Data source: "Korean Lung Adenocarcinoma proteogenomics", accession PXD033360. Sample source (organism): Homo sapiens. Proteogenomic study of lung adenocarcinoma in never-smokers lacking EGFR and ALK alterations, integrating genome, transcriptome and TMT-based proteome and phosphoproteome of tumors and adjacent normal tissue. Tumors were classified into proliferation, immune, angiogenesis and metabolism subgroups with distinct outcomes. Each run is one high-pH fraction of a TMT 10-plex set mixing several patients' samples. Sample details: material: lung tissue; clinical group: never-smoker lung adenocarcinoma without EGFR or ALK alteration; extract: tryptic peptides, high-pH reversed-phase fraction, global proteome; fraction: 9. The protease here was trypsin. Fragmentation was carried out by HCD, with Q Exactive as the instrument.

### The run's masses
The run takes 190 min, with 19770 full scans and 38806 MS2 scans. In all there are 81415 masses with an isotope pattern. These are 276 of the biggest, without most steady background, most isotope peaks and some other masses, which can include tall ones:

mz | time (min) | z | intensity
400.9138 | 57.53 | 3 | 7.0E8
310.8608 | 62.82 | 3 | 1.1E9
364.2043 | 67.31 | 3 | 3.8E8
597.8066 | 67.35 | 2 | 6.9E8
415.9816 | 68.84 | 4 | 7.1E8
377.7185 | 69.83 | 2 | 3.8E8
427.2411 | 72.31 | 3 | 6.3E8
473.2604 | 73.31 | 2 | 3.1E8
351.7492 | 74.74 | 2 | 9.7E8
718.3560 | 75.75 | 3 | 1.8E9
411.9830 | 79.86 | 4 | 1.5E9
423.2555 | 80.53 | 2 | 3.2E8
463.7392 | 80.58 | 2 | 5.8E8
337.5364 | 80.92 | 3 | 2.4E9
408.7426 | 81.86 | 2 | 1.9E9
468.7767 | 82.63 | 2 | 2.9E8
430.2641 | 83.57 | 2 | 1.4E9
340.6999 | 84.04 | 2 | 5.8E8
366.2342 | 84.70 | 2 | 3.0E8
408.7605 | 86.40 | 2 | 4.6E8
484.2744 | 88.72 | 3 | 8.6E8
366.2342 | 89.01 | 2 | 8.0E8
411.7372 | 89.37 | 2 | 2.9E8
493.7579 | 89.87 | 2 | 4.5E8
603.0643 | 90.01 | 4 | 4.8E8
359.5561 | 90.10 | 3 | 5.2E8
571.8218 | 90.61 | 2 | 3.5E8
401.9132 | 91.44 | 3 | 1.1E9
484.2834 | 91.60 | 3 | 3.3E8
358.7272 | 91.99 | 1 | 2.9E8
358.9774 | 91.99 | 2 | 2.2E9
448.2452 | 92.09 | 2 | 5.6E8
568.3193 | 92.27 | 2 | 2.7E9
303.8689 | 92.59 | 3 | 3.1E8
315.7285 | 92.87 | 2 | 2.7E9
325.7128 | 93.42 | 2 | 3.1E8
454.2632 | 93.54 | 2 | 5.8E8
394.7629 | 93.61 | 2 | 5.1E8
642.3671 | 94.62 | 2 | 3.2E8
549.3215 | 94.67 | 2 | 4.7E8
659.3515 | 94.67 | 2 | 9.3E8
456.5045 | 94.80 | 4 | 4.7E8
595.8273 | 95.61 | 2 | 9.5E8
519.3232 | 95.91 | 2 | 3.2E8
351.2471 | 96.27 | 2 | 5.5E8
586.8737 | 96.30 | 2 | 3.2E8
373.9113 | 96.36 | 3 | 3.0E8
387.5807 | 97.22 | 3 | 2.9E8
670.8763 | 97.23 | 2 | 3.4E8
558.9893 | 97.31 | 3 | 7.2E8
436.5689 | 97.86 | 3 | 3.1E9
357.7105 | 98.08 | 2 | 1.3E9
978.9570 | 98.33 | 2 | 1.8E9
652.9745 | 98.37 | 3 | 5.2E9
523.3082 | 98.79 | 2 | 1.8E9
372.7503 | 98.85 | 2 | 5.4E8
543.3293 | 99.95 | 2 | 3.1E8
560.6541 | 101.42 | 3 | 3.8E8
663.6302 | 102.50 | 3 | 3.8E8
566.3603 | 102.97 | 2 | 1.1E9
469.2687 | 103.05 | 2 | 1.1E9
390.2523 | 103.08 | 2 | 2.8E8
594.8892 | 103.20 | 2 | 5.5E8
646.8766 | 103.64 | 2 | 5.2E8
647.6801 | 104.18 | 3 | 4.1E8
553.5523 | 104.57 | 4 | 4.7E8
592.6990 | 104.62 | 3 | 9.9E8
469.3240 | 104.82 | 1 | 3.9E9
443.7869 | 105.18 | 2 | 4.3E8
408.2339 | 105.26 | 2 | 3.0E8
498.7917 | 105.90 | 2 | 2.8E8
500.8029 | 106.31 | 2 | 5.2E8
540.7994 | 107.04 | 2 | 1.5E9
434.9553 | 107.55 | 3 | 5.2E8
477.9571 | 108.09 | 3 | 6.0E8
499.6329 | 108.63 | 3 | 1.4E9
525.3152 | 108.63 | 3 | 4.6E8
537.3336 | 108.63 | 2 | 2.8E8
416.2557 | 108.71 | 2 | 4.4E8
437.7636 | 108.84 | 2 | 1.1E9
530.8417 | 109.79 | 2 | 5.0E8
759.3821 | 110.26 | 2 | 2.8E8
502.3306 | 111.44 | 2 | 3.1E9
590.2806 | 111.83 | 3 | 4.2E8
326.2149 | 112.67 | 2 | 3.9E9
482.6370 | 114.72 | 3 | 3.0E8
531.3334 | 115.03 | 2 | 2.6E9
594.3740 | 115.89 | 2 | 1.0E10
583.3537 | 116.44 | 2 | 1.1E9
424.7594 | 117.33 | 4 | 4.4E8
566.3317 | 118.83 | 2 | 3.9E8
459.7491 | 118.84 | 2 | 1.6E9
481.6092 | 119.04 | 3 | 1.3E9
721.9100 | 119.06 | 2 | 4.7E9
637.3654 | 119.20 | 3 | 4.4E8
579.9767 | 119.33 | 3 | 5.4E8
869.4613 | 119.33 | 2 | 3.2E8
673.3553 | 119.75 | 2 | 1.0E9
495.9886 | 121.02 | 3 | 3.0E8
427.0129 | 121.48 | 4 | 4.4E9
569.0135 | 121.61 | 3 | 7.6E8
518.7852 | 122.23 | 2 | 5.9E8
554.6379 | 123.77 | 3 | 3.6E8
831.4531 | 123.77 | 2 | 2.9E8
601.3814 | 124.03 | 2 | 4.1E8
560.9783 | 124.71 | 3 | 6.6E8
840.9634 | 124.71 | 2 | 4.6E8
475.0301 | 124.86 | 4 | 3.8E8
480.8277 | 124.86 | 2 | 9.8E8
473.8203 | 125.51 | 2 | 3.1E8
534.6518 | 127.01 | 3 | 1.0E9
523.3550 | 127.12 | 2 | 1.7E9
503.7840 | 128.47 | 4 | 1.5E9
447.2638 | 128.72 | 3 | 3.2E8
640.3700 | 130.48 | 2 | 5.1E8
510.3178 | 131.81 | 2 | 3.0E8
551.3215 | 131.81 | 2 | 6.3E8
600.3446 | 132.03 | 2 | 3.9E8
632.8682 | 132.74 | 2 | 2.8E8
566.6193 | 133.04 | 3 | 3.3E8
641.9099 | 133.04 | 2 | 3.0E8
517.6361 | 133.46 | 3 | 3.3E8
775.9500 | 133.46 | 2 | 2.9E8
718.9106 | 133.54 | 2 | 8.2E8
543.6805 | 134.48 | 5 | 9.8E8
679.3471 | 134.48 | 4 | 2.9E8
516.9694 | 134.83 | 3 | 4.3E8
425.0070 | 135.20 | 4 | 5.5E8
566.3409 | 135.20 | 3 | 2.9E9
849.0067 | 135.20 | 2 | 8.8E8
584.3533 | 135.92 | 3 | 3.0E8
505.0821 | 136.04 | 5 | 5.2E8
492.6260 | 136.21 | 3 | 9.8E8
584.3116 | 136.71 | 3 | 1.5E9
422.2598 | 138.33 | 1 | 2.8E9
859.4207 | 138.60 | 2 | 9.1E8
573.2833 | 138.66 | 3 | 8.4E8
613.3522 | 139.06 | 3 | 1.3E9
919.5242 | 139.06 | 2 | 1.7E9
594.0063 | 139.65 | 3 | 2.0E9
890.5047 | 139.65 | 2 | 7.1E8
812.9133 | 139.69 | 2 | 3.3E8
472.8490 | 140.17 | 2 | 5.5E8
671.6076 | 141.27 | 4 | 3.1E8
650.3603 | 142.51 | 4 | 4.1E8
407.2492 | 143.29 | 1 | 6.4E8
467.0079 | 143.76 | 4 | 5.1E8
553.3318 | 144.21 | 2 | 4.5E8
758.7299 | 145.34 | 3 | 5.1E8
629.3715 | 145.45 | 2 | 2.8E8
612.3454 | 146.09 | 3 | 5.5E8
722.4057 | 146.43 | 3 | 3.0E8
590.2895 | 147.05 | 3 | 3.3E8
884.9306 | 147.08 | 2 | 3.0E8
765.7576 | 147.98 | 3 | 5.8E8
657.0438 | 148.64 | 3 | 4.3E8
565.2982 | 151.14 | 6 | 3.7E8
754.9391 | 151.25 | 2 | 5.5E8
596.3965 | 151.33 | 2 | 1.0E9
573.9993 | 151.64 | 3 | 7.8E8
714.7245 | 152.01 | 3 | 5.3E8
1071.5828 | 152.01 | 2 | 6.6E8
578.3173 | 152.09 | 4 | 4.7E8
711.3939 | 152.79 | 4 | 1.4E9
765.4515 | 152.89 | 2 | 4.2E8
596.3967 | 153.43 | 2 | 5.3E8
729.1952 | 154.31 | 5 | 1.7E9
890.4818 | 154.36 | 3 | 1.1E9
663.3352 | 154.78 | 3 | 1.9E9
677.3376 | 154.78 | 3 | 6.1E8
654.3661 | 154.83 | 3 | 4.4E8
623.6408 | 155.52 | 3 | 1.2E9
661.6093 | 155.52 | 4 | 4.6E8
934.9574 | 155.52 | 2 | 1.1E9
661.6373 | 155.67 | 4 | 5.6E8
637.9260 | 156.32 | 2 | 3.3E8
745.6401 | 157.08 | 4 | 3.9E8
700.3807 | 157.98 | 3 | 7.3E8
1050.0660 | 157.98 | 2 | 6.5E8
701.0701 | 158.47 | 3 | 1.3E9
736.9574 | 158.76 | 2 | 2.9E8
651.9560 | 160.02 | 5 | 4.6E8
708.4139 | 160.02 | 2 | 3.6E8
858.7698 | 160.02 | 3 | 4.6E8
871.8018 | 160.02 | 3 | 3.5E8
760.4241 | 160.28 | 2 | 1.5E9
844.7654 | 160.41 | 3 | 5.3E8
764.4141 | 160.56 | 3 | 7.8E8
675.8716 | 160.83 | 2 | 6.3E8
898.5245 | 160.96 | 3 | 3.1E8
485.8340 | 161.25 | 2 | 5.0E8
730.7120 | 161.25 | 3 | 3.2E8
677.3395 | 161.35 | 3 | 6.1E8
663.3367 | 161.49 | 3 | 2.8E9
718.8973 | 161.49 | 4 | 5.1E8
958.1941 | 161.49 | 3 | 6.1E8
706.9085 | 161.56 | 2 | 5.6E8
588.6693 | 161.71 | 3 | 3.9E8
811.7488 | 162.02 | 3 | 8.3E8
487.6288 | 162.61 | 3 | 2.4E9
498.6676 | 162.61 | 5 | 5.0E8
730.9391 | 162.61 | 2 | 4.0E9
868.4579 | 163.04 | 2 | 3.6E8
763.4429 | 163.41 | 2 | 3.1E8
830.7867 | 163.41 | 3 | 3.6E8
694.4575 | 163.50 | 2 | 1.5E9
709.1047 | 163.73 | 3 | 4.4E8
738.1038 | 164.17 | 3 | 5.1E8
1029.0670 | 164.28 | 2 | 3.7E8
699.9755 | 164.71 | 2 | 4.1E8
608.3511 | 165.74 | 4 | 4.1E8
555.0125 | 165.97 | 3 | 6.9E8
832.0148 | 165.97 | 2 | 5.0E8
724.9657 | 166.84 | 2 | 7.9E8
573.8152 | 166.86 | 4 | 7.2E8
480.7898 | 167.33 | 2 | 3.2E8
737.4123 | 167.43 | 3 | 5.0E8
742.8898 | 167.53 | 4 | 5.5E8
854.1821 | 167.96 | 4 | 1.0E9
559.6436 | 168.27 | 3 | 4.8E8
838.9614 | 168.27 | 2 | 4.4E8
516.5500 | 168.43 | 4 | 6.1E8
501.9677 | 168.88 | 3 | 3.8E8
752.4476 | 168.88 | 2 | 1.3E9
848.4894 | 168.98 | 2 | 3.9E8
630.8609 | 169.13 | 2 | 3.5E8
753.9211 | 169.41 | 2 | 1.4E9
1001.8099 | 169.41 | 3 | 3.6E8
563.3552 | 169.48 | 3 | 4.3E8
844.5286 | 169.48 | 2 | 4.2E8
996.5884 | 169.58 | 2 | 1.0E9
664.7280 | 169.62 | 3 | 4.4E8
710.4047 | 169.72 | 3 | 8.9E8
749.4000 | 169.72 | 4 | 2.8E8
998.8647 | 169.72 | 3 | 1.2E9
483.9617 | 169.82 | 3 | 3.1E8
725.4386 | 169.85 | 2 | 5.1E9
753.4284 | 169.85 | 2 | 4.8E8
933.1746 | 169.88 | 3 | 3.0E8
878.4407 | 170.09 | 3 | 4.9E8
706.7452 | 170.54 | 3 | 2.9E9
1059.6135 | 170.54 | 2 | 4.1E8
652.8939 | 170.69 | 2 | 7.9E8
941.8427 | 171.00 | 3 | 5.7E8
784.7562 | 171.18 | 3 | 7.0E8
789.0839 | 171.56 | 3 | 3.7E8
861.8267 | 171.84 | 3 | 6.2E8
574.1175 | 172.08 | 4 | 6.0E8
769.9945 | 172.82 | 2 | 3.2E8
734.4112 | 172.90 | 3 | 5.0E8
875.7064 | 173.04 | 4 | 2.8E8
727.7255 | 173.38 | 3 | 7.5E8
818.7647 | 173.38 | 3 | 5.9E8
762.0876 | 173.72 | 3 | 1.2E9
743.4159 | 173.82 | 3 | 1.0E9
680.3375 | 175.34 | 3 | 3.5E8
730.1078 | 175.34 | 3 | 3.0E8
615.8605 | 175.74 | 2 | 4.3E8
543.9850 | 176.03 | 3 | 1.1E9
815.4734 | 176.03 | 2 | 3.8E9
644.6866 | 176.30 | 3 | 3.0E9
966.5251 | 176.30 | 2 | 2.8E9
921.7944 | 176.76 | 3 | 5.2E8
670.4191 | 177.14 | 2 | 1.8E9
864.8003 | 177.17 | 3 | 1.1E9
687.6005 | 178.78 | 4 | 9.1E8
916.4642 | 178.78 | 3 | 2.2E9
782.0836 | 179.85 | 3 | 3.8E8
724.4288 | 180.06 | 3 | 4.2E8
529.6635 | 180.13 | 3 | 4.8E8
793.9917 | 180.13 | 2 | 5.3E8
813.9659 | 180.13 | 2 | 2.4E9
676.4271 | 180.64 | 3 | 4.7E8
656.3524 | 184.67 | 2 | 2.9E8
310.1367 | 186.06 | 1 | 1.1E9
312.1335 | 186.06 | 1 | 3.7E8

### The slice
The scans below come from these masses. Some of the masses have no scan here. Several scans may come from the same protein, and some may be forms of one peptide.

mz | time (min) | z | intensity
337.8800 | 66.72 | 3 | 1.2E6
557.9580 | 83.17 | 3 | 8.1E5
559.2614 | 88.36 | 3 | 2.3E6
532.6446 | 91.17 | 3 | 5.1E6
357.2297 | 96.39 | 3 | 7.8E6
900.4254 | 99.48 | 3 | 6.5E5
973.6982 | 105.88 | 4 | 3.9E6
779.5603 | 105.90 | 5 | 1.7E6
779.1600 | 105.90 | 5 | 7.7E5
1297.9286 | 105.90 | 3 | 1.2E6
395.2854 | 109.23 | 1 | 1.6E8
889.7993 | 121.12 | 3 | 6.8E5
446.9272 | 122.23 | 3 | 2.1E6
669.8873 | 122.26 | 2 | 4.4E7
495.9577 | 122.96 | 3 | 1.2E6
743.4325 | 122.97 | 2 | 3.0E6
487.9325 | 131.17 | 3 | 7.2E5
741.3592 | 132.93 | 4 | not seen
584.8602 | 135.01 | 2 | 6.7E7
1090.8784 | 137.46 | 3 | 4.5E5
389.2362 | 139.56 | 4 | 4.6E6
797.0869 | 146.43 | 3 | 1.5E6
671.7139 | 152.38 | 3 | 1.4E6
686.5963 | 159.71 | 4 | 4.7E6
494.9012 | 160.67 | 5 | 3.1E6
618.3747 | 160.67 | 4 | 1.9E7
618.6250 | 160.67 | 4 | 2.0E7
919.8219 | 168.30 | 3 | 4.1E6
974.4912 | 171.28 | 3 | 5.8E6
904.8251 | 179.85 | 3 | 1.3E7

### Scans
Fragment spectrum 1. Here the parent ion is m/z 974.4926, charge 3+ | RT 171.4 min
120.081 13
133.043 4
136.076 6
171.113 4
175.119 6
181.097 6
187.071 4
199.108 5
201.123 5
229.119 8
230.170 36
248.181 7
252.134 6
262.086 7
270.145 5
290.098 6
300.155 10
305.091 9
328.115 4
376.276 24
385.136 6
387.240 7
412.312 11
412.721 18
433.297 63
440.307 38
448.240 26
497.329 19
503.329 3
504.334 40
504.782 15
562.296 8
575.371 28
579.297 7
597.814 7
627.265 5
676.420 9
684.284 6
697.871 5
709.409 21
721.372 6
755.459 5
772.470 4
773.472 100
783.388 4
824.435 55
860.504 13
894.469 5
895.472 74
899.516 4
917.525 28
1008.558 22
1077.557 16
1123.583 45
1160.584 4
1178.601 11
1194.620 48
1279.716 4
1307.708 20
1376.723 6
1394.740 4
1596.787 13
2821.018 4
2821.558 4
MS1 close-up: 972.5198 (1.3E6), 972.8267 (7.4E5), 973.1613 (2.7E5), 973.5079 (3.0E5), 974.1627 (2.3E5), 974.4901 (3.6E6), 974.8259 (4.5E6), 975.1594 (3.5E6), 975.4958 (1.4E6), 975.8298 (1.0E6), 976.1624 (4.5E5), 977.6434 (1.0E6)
Candidates:
- (+229.16)-PIGPDDAIDALSSDFTC(+57.02)GSPTAAGK(+229.16) | 99%
Annotated peaks: imm. F at 120.081 | imm. C(cam) at 133.043 | IG internal at 171.113 | PT-H2O internal at 181.097 | DA internal at 187.071 | PT internal at 199.108 | LS internal at 201.123 | ID internal at 229.119 | whole tag at 230.170 | PTA-H2O internal at 252.134 | TC(+57.02) internal at 262.086 | PTA internal at 270.145 | SSD internal at 290.098 | DAI internal at 300.155 | C(+57.02)GS internal at 305.091 | PDD internal at 328.115 | y1 at 376.276 | GPDD internal at 385.136 | y6²⁺ at 387.240 | a2 at 412.312 | y2 at 433.297 | b2 at 440.307 | b3 at 497.329 | y3 at 504.334 | y4 at 575.371 | PDDAID internal at 627.265 | y5 at 676.420 | b5 at 709.409 | y6-H2O at 755.459 | y6 at 773.472 | b6 at 824.435 | y7 at 860.504 | b7 at 895.472 | y8-H2O at 899.516 | y8 at 917.525 | b8 at 1008.558 | y9 at 1077.557 | b9 at 1123.583 | y10-H2O at 1160.584 | y10 at 1178.601 | b10 at 1194.620 | a11 at 1279.716 | b11 at 1307.708 | b12-H2O at 1376.723 | b12 at 1394.740 | b14 at 1596.787

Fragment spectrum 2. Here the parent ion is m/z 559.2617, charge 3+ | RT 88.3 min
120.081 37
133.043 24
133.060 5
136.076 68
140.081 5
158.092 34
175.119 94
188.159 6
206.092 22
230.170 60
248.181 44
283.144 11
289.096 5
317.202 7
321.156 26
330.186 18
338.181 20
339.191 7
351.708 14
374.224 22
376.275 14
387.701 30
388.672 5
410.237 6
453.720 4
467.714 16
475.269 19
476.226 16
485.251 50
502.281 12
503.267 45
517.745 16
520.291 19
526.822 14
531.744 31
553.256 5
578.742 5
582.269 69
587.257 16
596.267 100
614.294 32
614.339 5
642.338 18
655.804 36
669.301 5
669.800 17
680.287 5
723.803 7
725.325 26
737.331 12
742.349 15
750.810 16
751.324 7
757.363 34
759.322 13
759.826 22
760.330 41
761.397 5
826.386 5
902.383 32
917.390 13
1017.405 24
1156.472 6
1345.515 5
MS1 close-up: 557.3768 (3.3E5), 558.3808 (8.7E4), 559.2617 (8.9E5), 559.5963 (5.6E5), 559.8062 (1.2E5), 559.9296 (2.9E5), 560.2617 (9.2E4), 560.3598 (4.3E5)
Candidates:
- (+229.16)-SGERDC(+57.02)QEFYR | 99%
Annotated peaks: imm. F at 120.081 | imm. C(cam) at 133.043 | imm. Y at 136.076 | y1-NH3 at 158.092 | y1 at 175.119 | whole tag at 230.170 | C(+57.02)Q internal at 289.096 | b1 at 317.202 | y2-NH3 at 321.156 | b4²⁺ at 330.186 | y2 at 338.181 | b2 at 374.224 | b5²⁺ at 387.701 | b6²⁺ at 467.714 | a3 at 475.269 | y3 at 485.251 | b3 at 503.267 | b7²⁺ at 531.744 | parent-H2O³⁺ at 553.256 | y8-NH3²⁺ at 578.742 | y8²⁺ at 587.257 | b8²⁺ at 596.267 | y4 at 614.294 | b4-NH3 at 642.338 | b9²⁺ at 669.800 | y10²⁺ at 680.287 | y5-NH3 at 725.325 | y5 at 742.349 | b10²⁺ at 751.324 | b5-NH3 at 757.363 | y6 at 902.383 | b6-NH3 at 917.390 | y7 at 1017.405 | y8-NH3 at 1156.472

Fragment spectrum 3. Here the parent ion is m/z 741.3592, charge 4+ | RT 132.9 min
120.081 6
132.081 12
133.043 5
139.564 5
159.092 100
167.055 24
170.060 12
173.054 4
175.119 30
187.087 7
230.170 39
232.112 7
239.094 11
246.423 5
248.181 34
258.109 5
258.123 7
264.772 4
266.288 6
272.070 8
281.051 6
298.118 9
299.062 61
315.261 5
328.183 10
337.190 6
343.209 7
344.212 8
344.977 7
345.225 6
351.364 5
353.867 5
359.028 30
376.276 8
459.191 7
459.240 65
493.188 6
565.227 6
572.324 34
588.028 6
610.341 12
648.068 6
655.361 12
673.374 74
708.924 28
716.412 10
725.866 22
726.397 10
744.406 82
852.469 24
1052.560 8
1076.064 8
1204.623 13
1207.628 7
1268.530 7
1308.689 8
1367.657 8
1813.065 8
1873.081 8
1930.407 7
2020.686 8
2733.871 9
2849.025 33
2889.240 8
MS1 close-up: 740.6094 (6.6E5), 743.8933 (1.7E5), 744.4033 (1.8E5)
Candidates:
- (+229.16)-NDITAWQEC(+57.02)VNNSM(+15.99)AQLEHQAVR selected as M+3 | 80%
- (+229.16)-NDITAW(+15.99)QEC(+57.02)VNNSMAQLEHQAVR selected as M+3 | 5%
The doubt is over which residue is modified.
Annotated peaks for the first candidate: imm. C(cam) at 133.043 | imm. W at 159.092 | y1 at 175.119 | whole tag at 230.170 | QE internal at 258.109 | AW internal at 258.123 | b1 at 344.212 | y3 at 345.225 | b2 at 459.240 | b3 at 572.324 | y5 at 610.341 | b4-H2O at 655.361 | b4 at 673.374 | a5 at 716.412 | b5-H2O at 726.397 | b5 at 744.406 | y7 at 852.469

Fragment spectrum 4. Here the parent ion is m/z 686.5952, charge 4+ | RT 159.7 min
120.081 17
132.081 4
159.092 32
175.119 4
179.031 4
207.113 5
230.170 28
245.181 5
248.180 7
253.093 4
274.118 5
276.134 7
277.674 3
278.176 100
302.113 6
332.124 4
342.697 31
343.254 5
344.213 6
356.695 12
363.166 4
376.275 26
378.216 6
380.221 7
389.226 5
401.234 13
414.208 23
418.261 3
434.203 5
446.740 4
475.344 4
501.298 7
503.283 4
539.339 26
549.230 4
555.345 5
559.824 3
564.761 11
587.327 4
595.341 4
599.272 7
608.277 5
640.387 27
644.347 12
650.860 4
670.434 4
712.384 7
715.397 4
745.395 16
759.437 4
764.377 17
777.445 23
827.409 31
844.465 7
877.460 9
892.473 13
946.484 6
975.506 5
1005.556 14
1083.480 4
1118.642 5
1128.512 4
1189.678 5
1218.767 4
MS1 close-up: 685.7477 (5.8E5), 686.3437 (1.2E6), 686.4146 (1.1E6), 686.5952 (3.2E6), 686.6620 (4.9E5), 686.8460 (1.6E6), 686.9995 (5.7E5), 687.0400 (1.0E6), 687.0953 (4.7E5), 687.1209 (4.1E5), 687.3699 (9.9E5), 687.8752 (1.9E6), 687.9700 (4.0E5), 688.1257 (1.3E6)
Candidates:
- (+229.16)-NGM(+15.99)VEDWDSFQAILDHTYK(+229.16) | 90%
Annotated peaks: imm. F at 120.081 | imm. W at 159.092 | whole tag at 230.170 | b1 at 344.213 | SFQ internal at 363.166 | y1 at 376.275 | y4-H2O²⁺ at 380.221 | y4²⁺ at 389.226 | b2 at 401.234 | SFQA internal at 434.203 | y5²⁺ at 446.740 | y6²⁺ at 503.283 | y2 at 539.339 | y7²⁺ at 559.824 | y8²⁺ at 595.341 | y3 at 640.387 | y9-NH3²⁺ at 650.860 | b5-CH4SO at 712.384 | y4-H2O at 759.437 | y4 at 777.445 | b6-CH4SO at 827.409 | y5 at 892.473 | y6 at 1005.556 | y7 at 1118.642 | b8-CH4SO at 1128.512 | y8 at 1189.678

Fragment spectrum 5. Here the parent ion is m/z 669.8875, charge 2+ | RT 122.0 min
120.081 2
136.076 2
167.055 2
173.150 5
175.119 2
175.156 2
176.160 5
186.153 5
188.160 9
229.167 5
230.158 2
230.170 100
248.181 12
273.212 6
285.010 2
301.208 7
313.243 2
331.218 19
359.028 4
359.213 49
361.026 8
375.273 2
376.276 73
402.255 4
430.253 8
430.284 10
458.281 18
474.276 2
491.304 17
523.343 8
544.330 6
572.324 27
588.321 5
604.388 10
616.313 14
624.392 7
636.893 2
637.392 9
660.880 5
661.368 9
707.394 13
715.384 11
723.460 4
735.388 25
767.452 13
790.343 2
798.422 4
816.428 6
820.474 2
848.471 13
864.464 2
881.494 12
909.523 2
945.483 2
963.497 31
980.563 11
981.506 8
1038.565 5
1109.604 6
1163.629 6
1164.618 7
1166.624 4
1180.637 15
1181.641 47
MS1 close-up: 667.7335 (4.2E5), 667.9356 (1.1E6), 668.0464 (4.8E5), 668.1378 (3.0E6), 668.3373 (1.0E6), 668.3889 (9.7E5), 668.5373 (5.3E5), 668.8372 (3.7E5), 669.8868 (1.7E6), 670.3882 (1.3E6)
Candidates:
- (+229.16)-EVNYIDK(+229.16) | 99%
Annotated peaks: imm. Y at 136.076 | whole tag at 230.170 | a1 at 331.218 | b1 at 359.213 | y1 at 376.276 | a2 at 430.284 | b2 at 458.281 | y2-NH3 at 474.276 | y2 at 491.304 | a3 at 544.330 | b3 at 572.324 | y3 at 604.388 | parent-H2O²⁺ at 660.880 | parent-NH3²⁺ at 661.368 | a4 at 707.394 | b4 at 735.388 | y4 at 767.452 | a5 at 820.474 | b5 at 848.471 | y5-NH3 at 864.464 | y5 at 881.494 | b6-H2O at 945.483 | b6 at 963.497 | y6 at 980.563

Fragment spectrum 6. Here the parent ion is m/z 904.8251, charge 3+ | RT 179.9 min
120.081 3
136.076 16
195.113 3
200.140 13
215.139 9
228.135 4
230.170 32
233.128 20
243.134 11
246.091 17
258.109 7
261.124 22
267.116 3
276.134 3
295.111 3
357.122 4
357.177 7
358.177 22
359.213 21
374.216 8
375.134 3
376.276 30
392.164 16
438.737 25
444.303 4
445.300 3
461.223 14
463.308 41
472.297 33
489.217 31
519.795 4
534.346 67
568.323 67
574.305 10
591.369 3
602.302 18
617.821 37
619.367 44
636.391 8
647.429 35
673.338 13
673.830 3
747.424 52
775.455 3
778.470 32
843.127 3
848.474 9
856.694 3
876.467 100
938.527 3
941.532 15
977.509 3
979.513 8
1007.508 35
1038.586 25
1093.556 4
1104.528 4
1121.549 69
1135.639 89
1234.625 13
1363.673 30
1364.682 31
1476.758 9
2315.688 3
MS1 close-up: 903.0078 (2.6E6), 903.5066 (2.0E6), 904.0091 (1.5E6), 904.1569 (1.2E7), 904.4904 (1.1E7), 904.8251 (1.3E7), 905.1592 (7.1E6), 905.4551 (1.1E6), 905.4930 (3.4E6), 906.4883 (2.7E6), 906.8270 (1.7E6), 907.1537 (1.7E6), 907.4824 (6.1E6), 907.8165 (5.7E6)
Candidates:
- (+229.16)-ELFQEMNIELVPPYMIASK(+229.16) selected as M+2 | 99%
Annotated peaks: imm. F at 120.081 | imm. Y at 136.076 | PP internal at 195.113 | NI-CO internal at 200.140 | IE-CO internal at 215.139 | NI internal at 228.135 | whole tag at 230.170 | PY-CO internal at 233.128 | IE internal at 243.134 | MN internal at 246.091 | QE internal at 258.109 | PY internal at 261.124 | YM-CO internal at 267.116 | FQ internal at 276.134 | YM internal at 295.111 | EMN-H2O internal at 357.122 | NIE internal at 357.177 | PPY internal at 358.177 | b1 at 359.213 | EMN internal at 375.134 | y1 at 376.276 | PYM internal at 392.164 | a2 at 444.303 | y2-H2O at 445.300 | y2 at 463.308 | b2 at 472.297 | PPYM internal at 489.217 | y7²⁺ at 519.795 | y3 at 534.346 | y8²⁺ at 568.323 | a3 at 591.369 | PPYMI internal at 602.302 | b3 at 619.367 | y4 at 647.429 | PPYMIA internal at 673.338 | b4 at 747.424 | y5 at 778.470 | a5 at 848.474 | b5 at 876.467 | y6 at 941.532 | a6 at 979.513 | b6 at 1007.508 | y7 at 1038.586 | a7 at 1093.556 | b7-NH3 at 1104.528 | b7 at 1121.549 | y8 at 1135.639 | b8 at 1234.625 | b9 at 1363.673 | b9 13C at 1364.682 | b10 at 1476.758

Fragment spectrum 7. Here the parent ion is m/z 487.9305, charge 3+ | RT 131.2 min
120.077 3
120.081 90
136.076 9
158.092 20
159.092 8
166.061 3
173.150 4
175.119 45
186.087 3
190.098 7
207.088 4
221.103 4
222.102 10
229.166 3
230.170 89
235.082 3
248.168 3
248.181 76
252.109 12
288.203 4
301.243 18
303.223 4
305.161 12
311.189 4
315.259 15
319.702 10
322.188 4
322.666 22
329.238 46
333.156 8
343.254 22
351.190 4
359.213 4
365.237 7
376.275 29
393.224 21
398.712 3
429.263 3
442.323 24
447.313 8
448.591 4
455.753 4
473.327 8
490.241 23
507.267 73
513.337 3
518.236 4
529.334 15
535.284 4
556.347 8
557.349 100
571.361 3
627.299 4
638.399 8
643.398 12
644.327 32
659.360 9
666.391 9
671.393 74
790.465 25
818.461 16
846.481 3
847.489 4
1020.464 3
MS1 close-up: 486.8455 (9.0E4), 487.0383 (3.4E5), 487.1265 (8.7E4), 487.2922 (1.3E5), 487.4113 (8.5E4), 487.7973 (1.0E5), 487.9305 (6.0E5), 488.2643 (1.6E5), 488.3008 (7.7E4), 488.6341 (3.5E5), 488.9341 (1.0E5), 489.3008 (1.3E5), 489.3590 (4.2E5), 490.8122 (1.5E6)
Candidates:
- (+229.16)-VIDNFHNAFR | 99%
Annotated peaks: imm. F at 120.081 | y1-NH3 at 158.092 | y1 at 175.119 | NA internal at 186.087 | whole tag at 230.170 | HN internal at 252.109 | a1 at 301.243 | y2-NH3 at 305.161 | y2 at 322.188 | y5²⁺ at 322.666 | b1 at 329.238 | NAF internal at 333.156 | y3 at 393.224 | b2 at 442.323 | y4-NH3 at 490.241 | y4 at 507.267 | b7²⁺ at 535.284 | b3 at 557.349 | y5-NH3 at 627.299 | a4 at 643.398 | y5 at 644.327 | b4 at 671.393 | a5 at 790.465 | b5 at 818.461 | y8 at 1020.464

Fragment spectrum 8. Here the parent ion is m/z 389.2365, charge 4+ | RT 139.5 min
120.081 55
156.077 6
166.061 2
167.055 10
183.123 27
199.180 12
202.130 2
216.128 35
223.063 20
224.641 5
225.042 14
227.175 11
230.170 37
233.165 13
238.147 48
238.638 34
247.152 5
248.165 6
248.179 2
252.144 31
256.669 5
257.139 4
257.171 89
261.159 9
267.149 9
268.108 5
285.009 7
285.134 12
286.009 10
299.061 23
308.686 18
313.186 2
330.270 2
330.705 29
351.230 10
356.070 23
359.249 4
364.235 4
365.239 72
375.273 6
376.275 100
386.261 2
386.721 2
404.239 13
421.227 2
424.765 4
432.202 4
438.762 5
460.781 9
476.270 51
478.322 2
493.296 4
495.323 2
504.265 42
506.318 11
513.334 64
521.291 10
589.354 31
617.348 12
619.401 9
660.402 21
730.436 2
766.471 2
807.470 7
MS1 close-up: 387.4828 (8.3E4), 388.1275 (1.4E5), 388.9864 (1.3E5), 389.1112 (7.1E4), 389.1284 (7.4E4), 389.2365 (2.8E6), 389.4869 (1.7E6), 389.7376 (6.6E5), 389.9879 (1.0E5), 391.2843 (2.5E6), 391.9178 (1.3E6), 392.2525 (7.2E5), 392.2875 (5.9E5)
Candidates:
- (+229.16)-QYLLFFHK(+229.16) | 99%
Annotated peaks: imm. F at 120.081 | LL-CO internal at 199.180 | LL internal at 227.175 | whole tag at 230.170 | LF-CO internal at 233.165 | FH-CO internal at 257.139 | y2²⁺ at 257.171 | LF internal at 261.159 | FH internal at 285.134 | y3²⁺ at 330.705 | y1-NH3 at 359.249 | y1 at 376.275 | y4²⁺ at 404.239 | FFH internal at 432.202 | y5²⁺ at 460.781 | a2 at 493.296 | y2-H2O at 495.323 | b2-NH3 at 504.265 | y2 at 513.334 | b2 at 521.291 | b3-NH3 at 617.348 | y3 at 660.402 | b4-NH3 at 730.436 | y4 at 807.470

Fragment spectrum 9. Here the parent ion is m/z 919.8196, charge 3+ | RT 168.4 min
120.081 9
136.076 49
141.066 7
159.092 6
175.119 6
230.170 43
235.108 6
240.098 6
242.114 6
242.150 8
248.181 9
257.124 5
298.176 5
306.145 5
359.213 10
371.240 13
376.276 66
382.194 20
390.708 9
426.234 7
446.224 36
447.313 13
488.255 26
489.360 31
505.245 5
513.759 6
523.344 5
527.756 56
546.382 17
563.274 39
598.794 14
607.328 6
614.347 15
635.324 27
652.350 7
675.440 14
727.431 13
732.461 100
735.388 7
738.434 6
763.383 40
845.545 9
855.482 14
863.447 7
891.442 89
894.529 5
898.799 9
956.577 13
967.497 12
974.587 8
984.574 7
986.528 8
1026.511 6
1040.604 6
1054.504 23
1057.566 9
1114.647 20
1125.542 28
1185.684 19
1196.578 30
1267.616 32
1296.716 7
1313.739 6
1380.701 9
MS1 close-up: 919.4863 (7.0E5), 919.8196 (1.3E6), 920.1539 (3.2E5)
Candidates:
- (+229.16)-EEFQQYAAALQAGM(+15.99)EIGWLK(+229.16) | 99%
Annotated peaks: imm. F at 120.081 | imm. Y at 136.076 | imm. W at 159.092 | whole tag at 230.170 | YA internal at 235.108 | LQ internal at 242.150 | QQ internal at 257.124 | YAA internal at 306.145 | b1 at 359.213 | y1 at 376.276 | b2 at 488.255 | y2 at 489.360 | a3 at 607.328 | b3 at 635.324 | y3 at 675.440 | y4 at 732.461 | a4 at 735.388 | b4 at 763.383 | y5 at 845.545 | a5 at 863.447 | b5 at 891.442 | y6-H2O at 956.577 | y6 at 974.587 | a6 at 1026.511 | b6 at 1054.504 | y8-CH4SO at 1114.647 | b7 at 1125.542 | y9-CH4SO at 1185.684 | b8 at 1196.578 | b9 at 1267.616 | y10-CH4SO at 1313.739 | b10 at 1380.701

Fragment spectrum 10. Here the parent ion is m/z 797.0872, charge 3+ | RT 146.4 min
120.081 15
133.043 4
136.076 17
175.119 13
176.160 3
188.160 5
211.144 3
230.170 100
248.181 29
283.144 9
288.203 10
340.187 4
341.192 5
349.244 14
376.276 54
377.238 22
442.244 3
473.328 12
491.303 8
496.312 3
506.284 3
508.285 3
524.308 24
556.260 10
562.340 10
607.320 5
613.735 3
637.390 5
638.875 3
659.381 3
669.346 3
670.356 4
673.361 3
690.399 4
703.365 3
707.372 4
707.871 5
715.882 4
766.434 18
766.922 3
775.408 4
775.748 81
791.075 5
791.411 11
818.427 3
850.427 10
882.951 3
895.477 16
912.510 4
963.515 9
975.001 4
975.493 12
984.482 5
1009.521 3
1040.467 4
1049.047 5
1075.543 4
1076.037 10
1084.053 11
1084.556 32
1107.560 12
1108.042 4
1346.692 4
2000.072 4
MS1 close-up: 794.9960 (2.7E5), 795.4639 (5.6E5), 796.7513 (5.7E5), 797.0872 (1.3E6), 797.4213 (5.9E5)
Candidates:
- (+229.16)-FFIEEM(+15.99)IRDLC(+57.02)QADK(+229.16) | 90%
Annotated peaks: imm. F at 120.081 | imm. C(cam) at 133.043 | whole tag at 230.170 | a1 at 349.244 | y1 at 376.276 | b1 at 377.238 | y2 at 491.303 | a2 at 496.312 | b2 at 524.308 | y3 at 562.340 | b3 at 637.390 | y4 at 690.399 | b4 at 766.434 | parent-CH4SO³⁺ at 775.748 | parent-H2O³⁺ at 791.075 | parent-NH3³⁺ at 791.411 | y5 at 850.427 | b5 at 895.477 | y6 at 963.515

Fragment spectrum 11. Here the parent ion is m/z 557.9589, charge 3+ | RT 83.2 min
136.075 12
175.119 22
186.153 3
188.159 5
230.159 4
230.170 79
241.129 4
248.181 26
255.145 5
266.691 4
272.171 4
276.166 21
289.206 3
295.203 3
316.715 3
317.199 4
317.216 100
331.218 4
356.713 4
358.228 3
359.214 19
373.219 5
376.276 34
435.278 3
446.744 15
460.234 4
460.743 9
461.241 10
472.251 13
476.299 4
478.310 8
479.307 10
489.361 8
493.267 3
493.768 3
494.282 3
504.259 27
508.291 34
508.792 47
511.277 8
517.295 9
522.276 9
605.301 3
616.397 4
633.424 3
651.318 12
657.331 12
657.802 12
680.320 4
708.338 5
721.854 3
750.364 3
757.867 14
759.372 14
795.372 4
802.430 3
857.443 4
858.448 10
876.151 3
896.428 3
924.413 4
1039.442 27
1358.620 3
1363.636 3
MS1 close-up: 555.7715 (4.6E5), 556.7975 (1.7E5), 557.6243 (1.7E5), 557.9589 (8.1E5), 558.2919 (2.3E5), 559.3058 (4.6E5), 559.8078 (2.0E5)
Candidates:
- (+229.16)-EYEGSEDTRK(+229.16) | 99%
Annotated peaks: imm. Y at 136.075 | whole tag at 230.170 | y2²⁺ at 266.691 | y3²⁺ at 317.216 | a1 at 331.218 | b1 at 359.214 | y1 at 376.276 | a2 at 494.282 | y7²⁺ at 511.277 | b2 at 522.276 | y3-NH3 at 616.397 | y3 at 633.424 | b3 at 651.318 | y9²⁺ at 657.331 | b4 at 708.338 | b5 at 795.372 | b6 at 924.413 | b7 at 1039.442

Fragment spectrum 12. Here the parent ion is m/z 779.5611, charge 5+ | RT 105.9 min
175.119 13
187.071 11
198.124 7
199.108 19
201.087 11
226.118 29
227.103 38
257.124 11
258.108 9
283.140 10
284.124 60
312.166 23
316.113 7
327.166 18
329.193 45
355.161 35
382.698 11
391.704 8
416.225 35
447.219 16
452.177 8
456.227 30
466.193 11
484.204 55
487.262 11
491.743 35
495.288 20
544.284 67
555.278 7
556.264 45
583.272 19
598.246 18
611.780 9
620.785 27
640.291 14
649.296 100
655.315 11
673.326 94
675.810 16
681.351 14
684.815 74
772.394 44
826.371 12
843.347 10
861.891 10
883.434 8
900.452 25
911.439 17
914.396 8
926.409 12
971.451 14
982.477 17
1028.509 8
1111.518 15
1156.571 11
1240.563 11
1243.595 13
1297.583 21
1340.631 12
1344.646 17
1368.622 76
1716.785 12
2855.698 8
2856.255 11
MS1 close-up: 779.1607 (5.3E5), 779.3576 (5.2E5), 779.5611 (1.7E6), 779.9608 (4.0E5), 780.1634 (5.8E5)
Candidates:
- (+229.16)-GAHGETEAEEGAPEGAEVPQGGEETSGAQQVEGASPGR selected as M+2 | 99%
Annotated peaks: y1 at 175.119 | GE internal at 187.071 | PQ-CO internal at 198.124 | PE-CO internal at 199.108 | EA internal at 201.087 | PQ internal at 226.118 | PE internal at 227.103 | QQ internal at 257.124 | EGA internal at 258.108 | PQG internal at 283.140 | PEG internal at 284.124 | y3-NH3 at 312.166 | EEG internal at 316.113 | y3 at 329.193 | EGAP internal at 355.161 | b6-H2O²⁺ at 382.698 | b6²⁺ at 391.704 | y4 at 416.225 | b7-H2O²⁺ at 447.219 | b7²⁺ at 456.227 | PEGAE internal at 484.204 | y5 at 487.262 | b8²⁺ at 491.743 | b3 at 495.288 | y6 at 544.284 | b9²⁺ at 556.264 | PEGAEV internal at 583.272 | PQGGEE internal at 598.246 | b10-H2O²⁺ at 611.780 | b10²⁺ at 620.785 | b11-H2O²⁺ at 640.291 | b11²⁺ at 649.296 | y7-H2O at 655.315 | y7 at 673.326 | b12-H2O²⁺ at 675.810 | b5 at 681.351 | b12²⁺ at 684.815 | y8 at 772.394 | b15²⁺ at 826.371 | b16²⁺ at 861.891 | y9-NH3 at 883.434 | y9 at 900.452 | b7 at 911.439 | b17²⁺ at 926.409 | y20²⁺ at 971.451 | b8 at 982.477 | y10 at 1028.509 | b9 at 1111.518 | y12 at 1156.571 | b10 at 1240.563 | y13 at 1243.595 | b11 at 1297.583 | a12 at 1340.631 | y14 at 1344.646 | b12 at 1368.622 | y18 at 1716.785

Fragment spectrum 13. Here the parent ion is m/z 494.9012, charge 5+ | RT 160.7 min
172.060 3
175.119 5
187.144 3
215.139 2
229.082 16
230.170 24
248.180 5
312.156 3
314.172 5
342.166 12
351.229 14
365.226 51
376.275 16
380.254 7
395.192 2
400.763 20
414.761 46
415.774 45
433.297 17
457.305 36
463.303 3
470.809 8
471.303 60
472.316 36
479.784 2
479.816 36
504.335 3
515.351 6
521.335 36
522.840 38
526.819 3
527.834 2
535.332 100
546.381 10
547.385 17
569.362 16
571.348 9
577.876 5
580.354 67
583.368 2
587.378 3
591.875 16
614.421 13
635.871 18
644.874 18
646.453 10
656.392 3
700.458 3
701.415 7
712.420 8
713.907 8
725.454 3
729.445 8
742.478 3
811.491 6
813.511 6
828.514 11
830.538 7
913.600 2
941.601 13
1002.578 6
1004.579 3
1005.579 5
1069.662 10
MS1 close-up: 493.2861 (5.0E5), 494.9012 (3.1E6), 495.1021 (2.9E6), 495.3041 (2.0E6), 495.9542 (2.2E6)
Candidates:
- (+229.16)-LRTEVIQLEDTLAQVRK(+229.16) | 99%
Annotated peaks: TL-CO internal at 187.144 | TL internal at 215.139 | whole tag at 230.170 | b4²⁺ at 365.226 | y1 at 376.275 | y4²⁺ at 380.254 | b5²⁺ at 414.761 | y5²⁺ at 415.774 | b6²⁺ at 471.303 | y6²⁺ at 472.316 | y2-NH3 at 515.351 | y7²⁺ at 522.840 | b7-NH3²⁺ at 526.819 | b7²⁺ at 535.332 | y8-H2O²⁺ at 571.348 | y8²⁺ at 580.354 | b8²⁺ at 591.875 | y3-NH3 at 614.421 | y9-H2O²⁺ at 635.871 | y9²⁺ at 644.874 | b9²⁺ at 656.392 | y10²⁺ at 701.415 | b4-NH3 at 712.420 | b10²⁺ at 713.907 | b4 at 729.445 | y4-NH3 at 742.478 | b5-NH3 at 811.491 | y5-NH3 at 813.511 | b5 at 828.514 | y5 at 830.538 | a6 at 913.600 | b6 at 941.601 | b7 at 1069.662

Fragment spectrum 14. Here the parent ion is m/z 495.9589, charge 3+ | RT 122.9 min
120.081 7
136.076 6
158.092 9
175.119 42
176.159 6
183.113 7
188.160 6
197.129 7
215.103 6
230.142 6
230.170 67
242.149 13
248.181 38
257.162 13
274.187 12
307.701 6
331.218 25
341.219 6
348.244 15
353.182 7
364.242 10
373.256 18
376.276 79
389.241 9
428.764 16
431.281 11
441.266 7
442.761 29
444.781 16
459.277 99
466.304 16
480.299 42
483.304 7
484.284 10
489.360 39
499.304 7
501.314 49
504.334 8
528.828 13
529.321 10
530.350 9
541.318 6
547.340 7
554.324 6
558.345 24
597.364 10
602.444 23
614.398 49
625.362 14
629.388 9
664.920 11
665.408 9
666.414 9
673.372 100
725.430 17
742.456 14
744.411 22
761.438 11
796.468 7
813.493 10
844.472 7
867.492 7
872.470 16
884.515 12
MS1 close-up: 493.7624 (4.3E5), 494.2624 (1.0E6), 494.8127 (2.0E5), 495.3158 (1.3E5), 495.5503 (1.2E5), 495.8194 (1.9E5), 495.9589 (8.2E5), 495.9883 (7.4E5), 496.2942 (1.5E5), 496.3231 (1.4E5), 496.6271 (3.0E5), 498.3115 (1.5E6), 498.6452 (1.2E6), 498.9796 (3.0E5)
Candidates:
- (+229.16)-TQVDAQLQVVR | 99%
Annotated peaks: y1-NH3 at 158.092 | y1 at 175.119 | VD internal at 215.103 | whole tag at 230.170 | QL internal at 242.149 | y2-NH3 at 257.162 | y2 at 274.187 | y5²⁺ at 307.701 | b1 at 331.218 | LQV internal at 341.219 | y3 at 373.256 | a2 at 431.281 | b2-H2O at 441.266 | b2 at 459.277 | y4-H2O at 483.304 | y4-NH3 at 484.284 | y4 at 501.314 | a3 at 530.350 | b3-NH3 at 541.318 | b3 at 558.345 | y5 at 614.398 | b4 at 673.372 | y6-NH3 at 725.430 | y6 at 742.456 | b5 at 744.411 | y7-NH3 at 796.468 | y7 at 813.493 | a6 at 844.472 | b6 at 872.470

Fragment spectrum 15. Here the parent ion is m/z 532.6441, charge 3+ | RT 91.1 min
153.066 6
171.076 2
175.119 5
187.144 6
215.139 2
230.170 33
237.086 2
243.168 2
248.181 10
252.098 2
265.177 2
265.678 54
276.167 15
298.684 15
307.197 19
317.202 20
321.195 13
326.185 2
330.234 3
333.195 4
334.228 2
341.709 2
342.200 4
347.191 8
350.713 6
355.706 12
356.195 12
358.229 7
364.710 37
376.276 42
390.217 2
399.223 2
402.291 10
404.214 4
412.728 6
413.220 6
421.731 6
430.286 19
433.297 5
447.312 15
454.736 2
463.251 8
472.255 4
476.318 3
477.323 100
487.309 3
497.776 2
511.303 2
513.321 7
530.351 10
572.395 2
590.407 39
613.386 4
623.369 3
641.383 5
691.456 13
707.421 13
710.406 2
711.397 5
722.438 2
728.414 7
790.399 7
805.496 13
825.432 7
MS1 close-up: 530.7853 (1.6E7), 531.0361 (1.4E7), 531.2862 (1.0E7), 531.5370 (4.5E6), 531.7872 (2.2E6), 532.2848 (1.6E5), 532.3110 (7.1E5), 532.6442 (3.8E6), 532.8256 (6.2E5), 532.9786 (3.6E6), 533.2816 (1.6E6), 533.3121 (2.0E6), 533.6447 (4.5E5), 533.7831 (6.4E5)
Candidates: not identified

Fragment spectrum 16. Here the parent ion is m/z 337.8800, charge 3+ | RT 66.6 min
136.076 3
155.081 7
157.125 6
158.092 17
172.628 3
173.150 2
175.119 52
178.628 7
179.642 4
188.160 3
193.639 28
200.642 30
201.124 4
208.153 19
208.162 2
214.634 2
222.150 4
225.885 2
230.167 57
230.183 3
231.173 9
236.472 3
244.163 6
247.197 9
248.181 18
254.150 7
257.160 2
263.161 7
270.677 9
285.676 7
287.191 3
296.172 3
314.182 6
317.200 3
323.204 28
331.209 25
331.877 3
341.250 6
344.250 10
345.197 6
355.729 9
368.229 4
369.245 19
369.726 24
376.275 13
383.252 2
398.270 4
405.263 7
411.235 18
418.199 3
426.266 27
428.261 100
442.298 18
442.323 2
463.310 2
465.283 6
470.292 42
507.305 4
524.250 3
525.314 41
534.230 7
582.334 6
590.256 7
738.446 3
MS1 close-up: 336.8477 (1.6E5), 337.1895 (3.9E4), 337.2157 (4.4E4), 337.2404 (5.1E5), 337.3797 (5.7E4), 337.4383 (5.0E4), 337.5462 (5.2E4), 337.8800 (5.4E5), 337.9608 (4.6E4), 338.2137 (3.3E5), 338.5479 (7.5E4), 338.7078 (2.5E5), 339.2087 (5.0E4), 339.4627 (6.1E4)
Candidates:
- (+229.16)-RTPPGVR | 99%
Annotated peaks: PG internal at 155.081 | y1-NH3 at 158.092 | y1 at 175.119 | b1²⁺ at 193.639 | y4²⁺ at 214.634 | b2²⁺ at 244.163 | PGV internal at 254.150 | y2-NH3 at 257.160 | y5²⁺ at 263.161 | y3-NH3 at 314.182 | y3 at 331.209 | parent-H2O³⁺ at 331.877 | b5²⁺ at 369.726 | y4-NH3 at 411.235 | y4 at 428.261 | b2-NH3 at 470.292 | y5 at 525.314 | b5 at 738.446

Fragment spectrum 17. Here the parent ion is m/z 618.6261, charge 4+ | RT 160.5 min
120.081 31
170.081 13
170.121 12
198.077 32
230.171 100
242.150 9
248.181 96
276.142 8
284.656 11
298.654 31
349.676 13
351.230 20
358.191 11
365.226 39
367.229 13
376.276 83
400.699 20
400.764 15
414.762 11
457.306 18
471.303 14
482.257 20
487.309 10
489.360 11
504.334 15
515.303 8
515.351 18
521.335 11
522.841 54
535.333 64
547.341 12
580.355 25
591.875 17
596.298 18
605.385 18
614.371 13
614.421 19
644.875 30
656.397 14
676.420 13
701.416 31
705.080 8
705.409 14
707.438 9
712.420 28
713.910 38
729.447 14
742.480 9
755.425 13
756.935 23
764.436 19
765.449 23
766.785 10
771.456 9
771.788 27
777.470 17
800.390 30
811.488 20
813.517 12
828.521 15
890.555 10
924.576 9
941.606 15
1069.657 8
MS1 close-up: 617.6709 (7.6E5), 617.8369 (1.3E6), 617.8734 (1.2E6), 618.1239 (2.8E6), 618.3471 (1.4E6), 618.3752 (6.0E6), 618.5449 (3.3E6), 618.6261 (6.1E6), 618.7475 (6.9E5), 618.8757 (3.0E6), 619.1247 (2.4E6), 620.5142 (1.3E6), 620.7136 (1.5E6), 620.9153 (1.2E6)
Candidates:
- (+229.16)-LRTEVIQLEDTLAQVRK(+229.16) selected as M+1 | 99%
Annotated peaks: whole tag at 230.171 | IQ internal at 242.150 | b4²⁺ at 365.226 | y1 at 376.276 | b5²⁺ at 414.762 | b6²⁺ at 471.303 | y2-NH3 at 515.351 | y7²⁺ at 522.841 | b7²⁺ at 535.333 | y8²⁺ at 580.355 | b8²⁺ at 591.875 | y3-NH3 at 614.421 | y9²⁺ at 644.875 | b9²⁺ at 656.397 | y10²⁺ at 701.416 | b4-NH3 at 712.420 | b10²⁺ at 713.910 | b4 at 729.447 | y4-NH3 at 742.480 | b11-H2O²⁺ at 755.425 | y11-NH3²⁺ at 756.935 | b11²⁺ at 764.436 | y11²⁺ at 765.449 | b5-NH3 at 811.488 | y5-NH3 at 813.517 | b5 at 828.521 | b6-NH3 at 924.576 | b6 at 941.606 | b7 at 1069.657

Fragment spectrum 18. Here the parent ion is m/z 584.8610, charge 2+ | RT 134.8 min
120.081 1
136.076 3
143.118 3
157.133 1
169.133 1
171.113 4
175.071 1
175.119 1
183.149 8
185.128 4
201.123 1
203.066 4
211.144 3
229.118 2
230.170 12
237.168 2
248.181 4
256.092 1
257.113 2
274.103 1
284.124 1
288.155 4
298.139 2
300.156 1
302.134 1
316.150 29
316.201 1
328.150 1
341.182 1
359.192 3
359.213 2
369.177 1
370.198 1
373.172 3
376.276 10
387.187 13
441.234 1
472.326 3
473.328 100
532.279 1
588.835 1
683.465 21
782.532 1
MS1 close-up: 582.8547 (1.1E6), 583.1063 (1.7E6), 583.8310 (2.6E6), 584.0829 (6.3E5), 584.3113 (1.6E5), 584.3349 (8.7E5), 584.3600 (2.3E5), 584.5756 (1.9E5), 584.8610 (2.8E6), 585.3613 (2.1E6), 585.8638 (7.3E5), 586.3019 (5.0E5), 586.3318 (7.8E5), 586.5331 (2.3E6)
Candidates:
- SDIAVPIPK(+229.16) | 99%
Annotated peaks: AV-CO internal at 143.118 | IA-CO internal at 157.133 | AV internal at 171.113 | a2 at 175.071 | PI-CO internal at 183.149 | IA internal at 185.128 | DI-CO internal at 201.123 | b2 at 203.066 | PI internal at 211.144 | DI internal at 229.118 | whole tag at 230.170 | a3 at 288.155 | b3-H2O at 298.139 | DIA internal at 300.156 | b3 at 316.150 | a4 at 359.192 | b4-H2O at 369.177 | y1 at 376.276 | b4 at 387.187 | y2 at 473.328 | y4 at 683.465 | y5 at 782.532

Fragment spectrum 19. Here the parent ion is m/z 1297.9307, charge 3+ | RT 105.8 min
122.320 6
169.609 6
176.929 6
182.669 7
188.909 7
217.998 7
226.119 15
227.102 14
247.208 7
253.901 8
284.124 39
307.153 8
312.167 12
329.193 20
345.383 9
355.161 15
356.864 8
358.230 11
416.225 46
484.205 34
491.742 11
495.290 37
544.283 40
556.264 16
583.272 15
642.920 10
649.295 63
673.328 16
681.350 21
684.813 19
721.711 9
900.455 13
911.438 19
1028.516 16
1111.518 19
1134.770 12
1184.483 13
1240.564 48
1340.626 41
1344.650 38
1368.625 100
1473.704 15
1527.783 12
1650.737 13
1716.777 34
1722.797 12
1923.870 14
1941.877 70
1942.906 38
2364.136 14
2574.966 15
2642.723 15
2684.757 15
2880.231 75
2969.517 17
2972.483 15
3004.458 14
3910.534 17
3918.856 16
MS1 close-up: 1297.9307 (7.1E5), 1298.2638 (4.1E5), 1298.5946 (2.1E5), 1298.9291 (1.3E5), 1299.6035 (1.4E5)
Candidates:
- (+229.16)-GAHGETEAEEGAPEGAEVPQGGEETSGAQQVEGASPGR | 99%
Annotated peaks: PQ internal at 226.119 | PE internal at 227.102 | PEG internal at 284.124 | y3-NH3 at 312.167 | y3 at 329.193 | EGAP internal at 355.161 | b2 at 358.230 | y4 at 416.225 | PEGAE internal at 484.205 | b8²⁺ at 491.742 | b3 at 495.290 | y6 at 544.283 | b9²⁺ at 556.264 | PEGAEV internal at 583.272 | b11²⁺ at 649.295 | y7 at 673.328 | b5 at 681.350 | b12²⁺ at 684.813 | y9 at 900.455 | b7 at 911.438 | y10 at 1028.516 | b9 at 1111.518 | b10 at 1240.564 | a12 at 1340.626 | y14 at 1344.650 | b12 at 1368.625 | y15 at 1473.704 | y18 at 1716.777 | b16 at 1722.797 | y20-H2O at 1923.870 | y20 at 1941.877

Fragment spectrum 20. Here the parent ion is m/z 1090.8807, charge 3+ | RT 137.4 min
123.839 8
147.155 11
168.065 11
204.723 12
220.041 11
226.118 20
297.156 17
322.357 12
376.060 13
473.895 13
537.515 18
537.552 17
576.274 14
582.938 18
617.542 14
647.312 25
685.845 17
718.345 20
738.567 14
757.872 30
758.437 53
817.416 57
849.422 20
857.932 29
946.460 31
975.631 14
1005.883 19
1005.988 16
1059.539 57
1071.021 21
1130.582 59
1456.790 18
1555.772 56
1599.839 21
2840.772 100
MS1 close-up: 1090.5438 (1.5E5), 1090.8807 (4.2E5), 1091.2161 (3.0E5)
Candidates:
- (+229.16)-RVSGEPQQSGDGSLSPQAEAIEVAAGESAGR selected as M+1 | 90%
Annotated peaks: PQ internal at 226.118 | PQA internal at 297.156 | y6 at 576.274 | y7 at 647.312 | b11²⁺ at 685.845 | y8 at 718.345 | b13²⁺ at 757.872 | b5 at 758.437 | y9 at 817.416 | b15-NH3²⁺ at 849.422 | b15²⁺ at 857.932 | y10 at 946.460 | y11 at 1059.539 | y12 at 1130.582 | y16 at 1555.772

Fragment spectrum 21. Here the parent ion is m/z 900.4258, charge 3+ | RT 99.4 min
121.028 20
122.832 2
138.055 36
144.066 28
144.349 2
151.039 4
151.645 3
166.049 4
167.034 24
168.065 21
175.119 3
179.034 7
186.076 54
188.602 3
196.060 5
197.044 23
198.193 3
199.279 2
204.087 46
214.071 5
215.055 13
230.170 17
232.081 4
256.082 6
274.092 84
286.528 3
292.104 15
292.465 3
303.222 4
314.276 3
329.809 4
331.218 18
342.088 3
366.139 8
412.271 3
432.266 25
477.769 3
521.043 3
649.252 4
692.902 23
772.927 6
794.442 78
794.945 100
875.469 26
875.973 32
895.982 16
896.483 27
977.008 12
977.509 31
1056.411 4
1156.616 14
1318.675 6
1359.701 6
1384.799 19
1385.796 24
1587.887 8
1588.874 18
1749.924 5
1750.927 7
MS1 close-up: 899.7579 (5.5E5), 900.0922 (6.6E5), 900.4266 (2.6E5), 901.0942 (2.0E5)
Candidates: no reliable match

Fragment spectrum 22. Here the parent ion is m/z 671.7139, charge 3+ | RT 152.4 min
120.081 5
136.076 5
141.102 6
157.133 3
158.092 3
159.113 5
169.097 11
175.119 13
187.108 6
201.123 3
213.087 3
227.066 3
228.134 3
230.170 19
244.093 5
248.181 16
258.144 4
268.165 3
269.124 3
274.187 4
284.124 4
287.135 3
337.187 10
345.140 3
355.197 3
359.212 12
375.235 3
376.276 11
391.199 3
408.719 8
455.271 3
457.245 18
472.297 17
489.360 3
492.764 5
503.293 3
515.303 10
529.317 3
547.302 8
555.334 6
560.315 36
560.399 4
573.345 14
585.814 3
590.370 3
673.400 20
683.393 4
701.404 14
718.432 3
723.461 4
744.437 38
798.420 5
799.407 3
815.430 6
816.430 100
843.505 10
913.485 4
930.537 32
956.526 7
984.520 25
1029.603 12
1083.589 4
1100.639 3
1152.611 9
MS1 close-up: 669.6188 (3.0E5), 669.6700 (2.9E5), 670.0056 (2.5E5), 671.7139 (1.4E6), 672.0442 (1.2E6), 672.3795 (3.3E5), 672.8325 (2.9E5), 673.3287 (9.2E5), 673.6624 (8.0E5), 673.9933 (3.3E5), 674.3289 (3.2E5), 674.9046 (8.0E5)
Candidates: unassigned

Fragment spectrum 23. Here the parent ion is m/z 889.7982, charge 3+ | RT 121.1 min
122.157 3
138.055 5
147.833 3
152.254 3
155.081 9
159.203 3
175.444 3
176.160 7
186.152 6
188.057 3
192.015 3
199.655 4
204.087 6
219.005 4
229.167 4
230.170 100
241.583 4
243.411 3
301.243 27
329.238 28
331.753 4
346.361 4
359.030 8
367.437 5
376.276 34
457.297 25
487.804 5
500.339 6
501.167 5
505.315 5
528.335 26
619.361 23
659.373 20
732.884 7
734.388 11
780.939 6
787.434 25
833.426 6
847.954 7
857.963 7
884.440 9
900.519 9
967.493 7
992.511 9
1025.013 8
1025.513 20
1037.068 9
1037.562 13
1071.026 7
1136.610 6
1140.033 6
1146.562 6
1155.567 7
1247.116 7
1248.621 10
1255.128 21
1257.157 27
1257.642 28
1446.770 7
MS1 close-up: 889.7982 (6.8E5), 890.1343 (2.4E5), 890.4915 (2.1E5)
Candidates:
- (+229.16)-VQAMQISSEK(+229.16)EEDDNEK(+229.16) | 99%
Annotated peaks: whole tag at 230.170 | a1 at 301.243 | b1 at 329.238 | y1 at 376.276 | b2 at 457.297 | a3 at 500.339 | y2 at 505.315 | b3 at 528.335 | y3 at 619.361 | b4 at 659.373 | y8²⁺ at 732.884 | y4 at 734.388 | b10²⁺ at 780.939 | b5 at 787.434 | y11²⁺ at 884.440 | b6 at 900.519 | b13²⁺ at 967.493 | b14²⁺ at 1025.013 | b14²⁺ 13C at 1025.513 | b16²⁺ at 1146.562

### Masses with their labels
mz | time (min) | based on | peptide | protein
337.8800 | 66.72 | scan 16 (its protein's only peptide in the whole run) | (+229.16)-RTPPGVR | DHX36 (rests on one peptide)
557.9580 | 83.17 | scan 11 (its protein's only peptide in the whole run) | (+229.16)-EYEGSEDTRK(+229.16) | AMOT (rests on one peptide)
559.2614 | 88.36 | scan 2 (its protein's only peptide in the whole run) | (+229.16)-SGERDC(+57.02)QEFYR | CARD19 (rests on one peptide)
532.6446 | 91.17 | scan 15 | no label | -
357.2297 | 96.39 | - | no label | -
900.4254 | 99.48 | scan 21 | no label | -
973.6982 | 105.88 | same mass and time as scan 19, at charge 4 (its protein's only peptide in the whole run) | (+229.16)-GAHGETEAEEGAPEGAEVPQGGEETSGAQQVEGASPGR | CLIC6 (rests on one peptide)
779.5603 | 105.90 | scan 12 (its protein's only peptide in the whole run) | (+229.16)-GAHGETEAEEGAPEGAEVPQGGEETSGAQQVEGASPGR selected as M+2 | CLIC6 (rests on one peptide)
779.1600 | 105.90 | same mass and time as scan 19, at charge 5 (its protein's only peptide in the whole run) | (+229.16)-GAHGETEAEEGAPEGAEVPQGGEETSGAQQVEGASPGR | CLIC6 (rests on one peptide)
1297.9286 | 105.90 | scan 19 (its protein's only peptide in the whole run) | (+229.16)-GAHGETEAEEGAPEGAEVPQGGEETSGAQQVEGASPGR | CLIC6 (rests on one peptide)
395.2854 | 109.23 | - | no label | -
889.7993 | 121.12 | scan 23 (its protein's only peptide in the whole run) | (+229.16)-VQAMQISSEK(+229.16)EEDDNEK(+229.16) | CDV3 (rests on one peptide)
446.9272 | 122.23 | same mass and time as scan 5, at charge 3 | (+229.16)-EVNYIDK(+229.16) | CRYZ
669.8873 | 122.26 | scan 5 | (+229.16)-EVNYIDK(+229.16) | CRYZ
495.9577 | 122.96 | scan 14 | (+229.16)-TQVDAQLQVVR | RNF20
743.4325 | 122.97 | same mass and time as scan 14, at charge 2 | (+229.16)-TQVDAQLQVVR | RNF20
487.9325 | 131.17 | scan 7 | (+229.16)-VIDNFHNAFR | GALE
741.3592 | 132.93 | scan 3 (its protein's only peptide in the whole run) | (+229.16)-NDITAWQEC(+57.02)VNNSM(+15.99)AQLEHQAVR selected as M+3 (site uncertain) | BCAS2 (rests on one peptide)
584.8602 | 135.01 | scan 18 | SDIAVPIPK(+229.16) | CRYZ
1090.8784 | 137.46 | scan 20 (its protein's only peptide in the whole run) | (+229.16)-RVSGEPQQSGDGSLSPQAEAIEVAAGESAGR selected as M+1 | CLIC6 (rests on one peptide)
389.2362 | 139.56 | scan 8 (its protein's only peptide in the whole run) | (+229.16)-QYLLFFHK(+229.16) | MCU (rests on one peptide)
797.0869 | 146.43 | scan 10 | (+229.16)-FFIEEM(+15.99)IRDLC(+57.02)QADK(+229.16) | GALE
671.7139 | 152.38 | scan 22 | no label | -
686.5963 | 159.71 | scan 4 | (+229.16)-NGM(+15.99)VEDWDSFQAILDHTYK(+229.16) | ACTL6A
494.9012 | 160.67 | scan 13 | (+229.16)-LRTEVIQLEDTLAQVRK(+229.16) | RNF20 (or a close relative)
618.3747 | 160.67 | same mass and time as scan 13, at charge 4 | (+229.16)-LRTEVIQLEDTLAQVRK(+229.16) | RNF20 (or a close relative)
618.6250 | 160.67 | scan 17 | (+229.16)-LRTEVIQLEDTLAQVRK(+229.16) selected as M+1 | RNF20 (or a close relative)
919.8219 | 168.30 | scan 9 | (+229.16)-EEFQQYAAALQAGM(+15.99)EIGWLK(+229.16) | CRYZ
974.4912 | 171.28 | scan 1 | (+229.16)-PIGPDDAIDALSSDFTC(+57.02)GSPTAAGK(+229.16) | CAST
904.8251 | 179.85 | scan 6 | (+229.16)-ELFQEMNIELVPPYMIASK(+229.16) selected as M+2 | ACTL6A

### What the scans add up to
- Scans 4 and 6: 2 peptides of Actin-like protein 6A (ACTL6A, O96019). These scans cover residues 90-108 and 208-226 of its 429 residues.
- Scans 5, 9 and 18: 3 peptides of Quinone oxidoreductase (CRYZ, Q08257). These scans cover residues 26-34, 202-208 and 277-296 of its 329 residues.
- Scans 7 and 10: 2 peptides of UDP-glucose 4-epimerase (GALE, Q14376). These scans cover residues 31-40 and 162-176 of its 348 residues.
- Scans 12, 19 and 20: 2 peptides of Chloride intracellular channel protein 6 (CLIC6, Q96NY7). These scans cover residues 78-115 and 291-321 of its 704 residues.
- Scans 13, 14 and 17: 2 peptides of E3 ubiquitin-protein ligase BRE1A (RNF20, Q5VTR2). These scans cover residues 434-450 and 793-803 of its 975 residues. 1 of the peptides could also come from a close relative.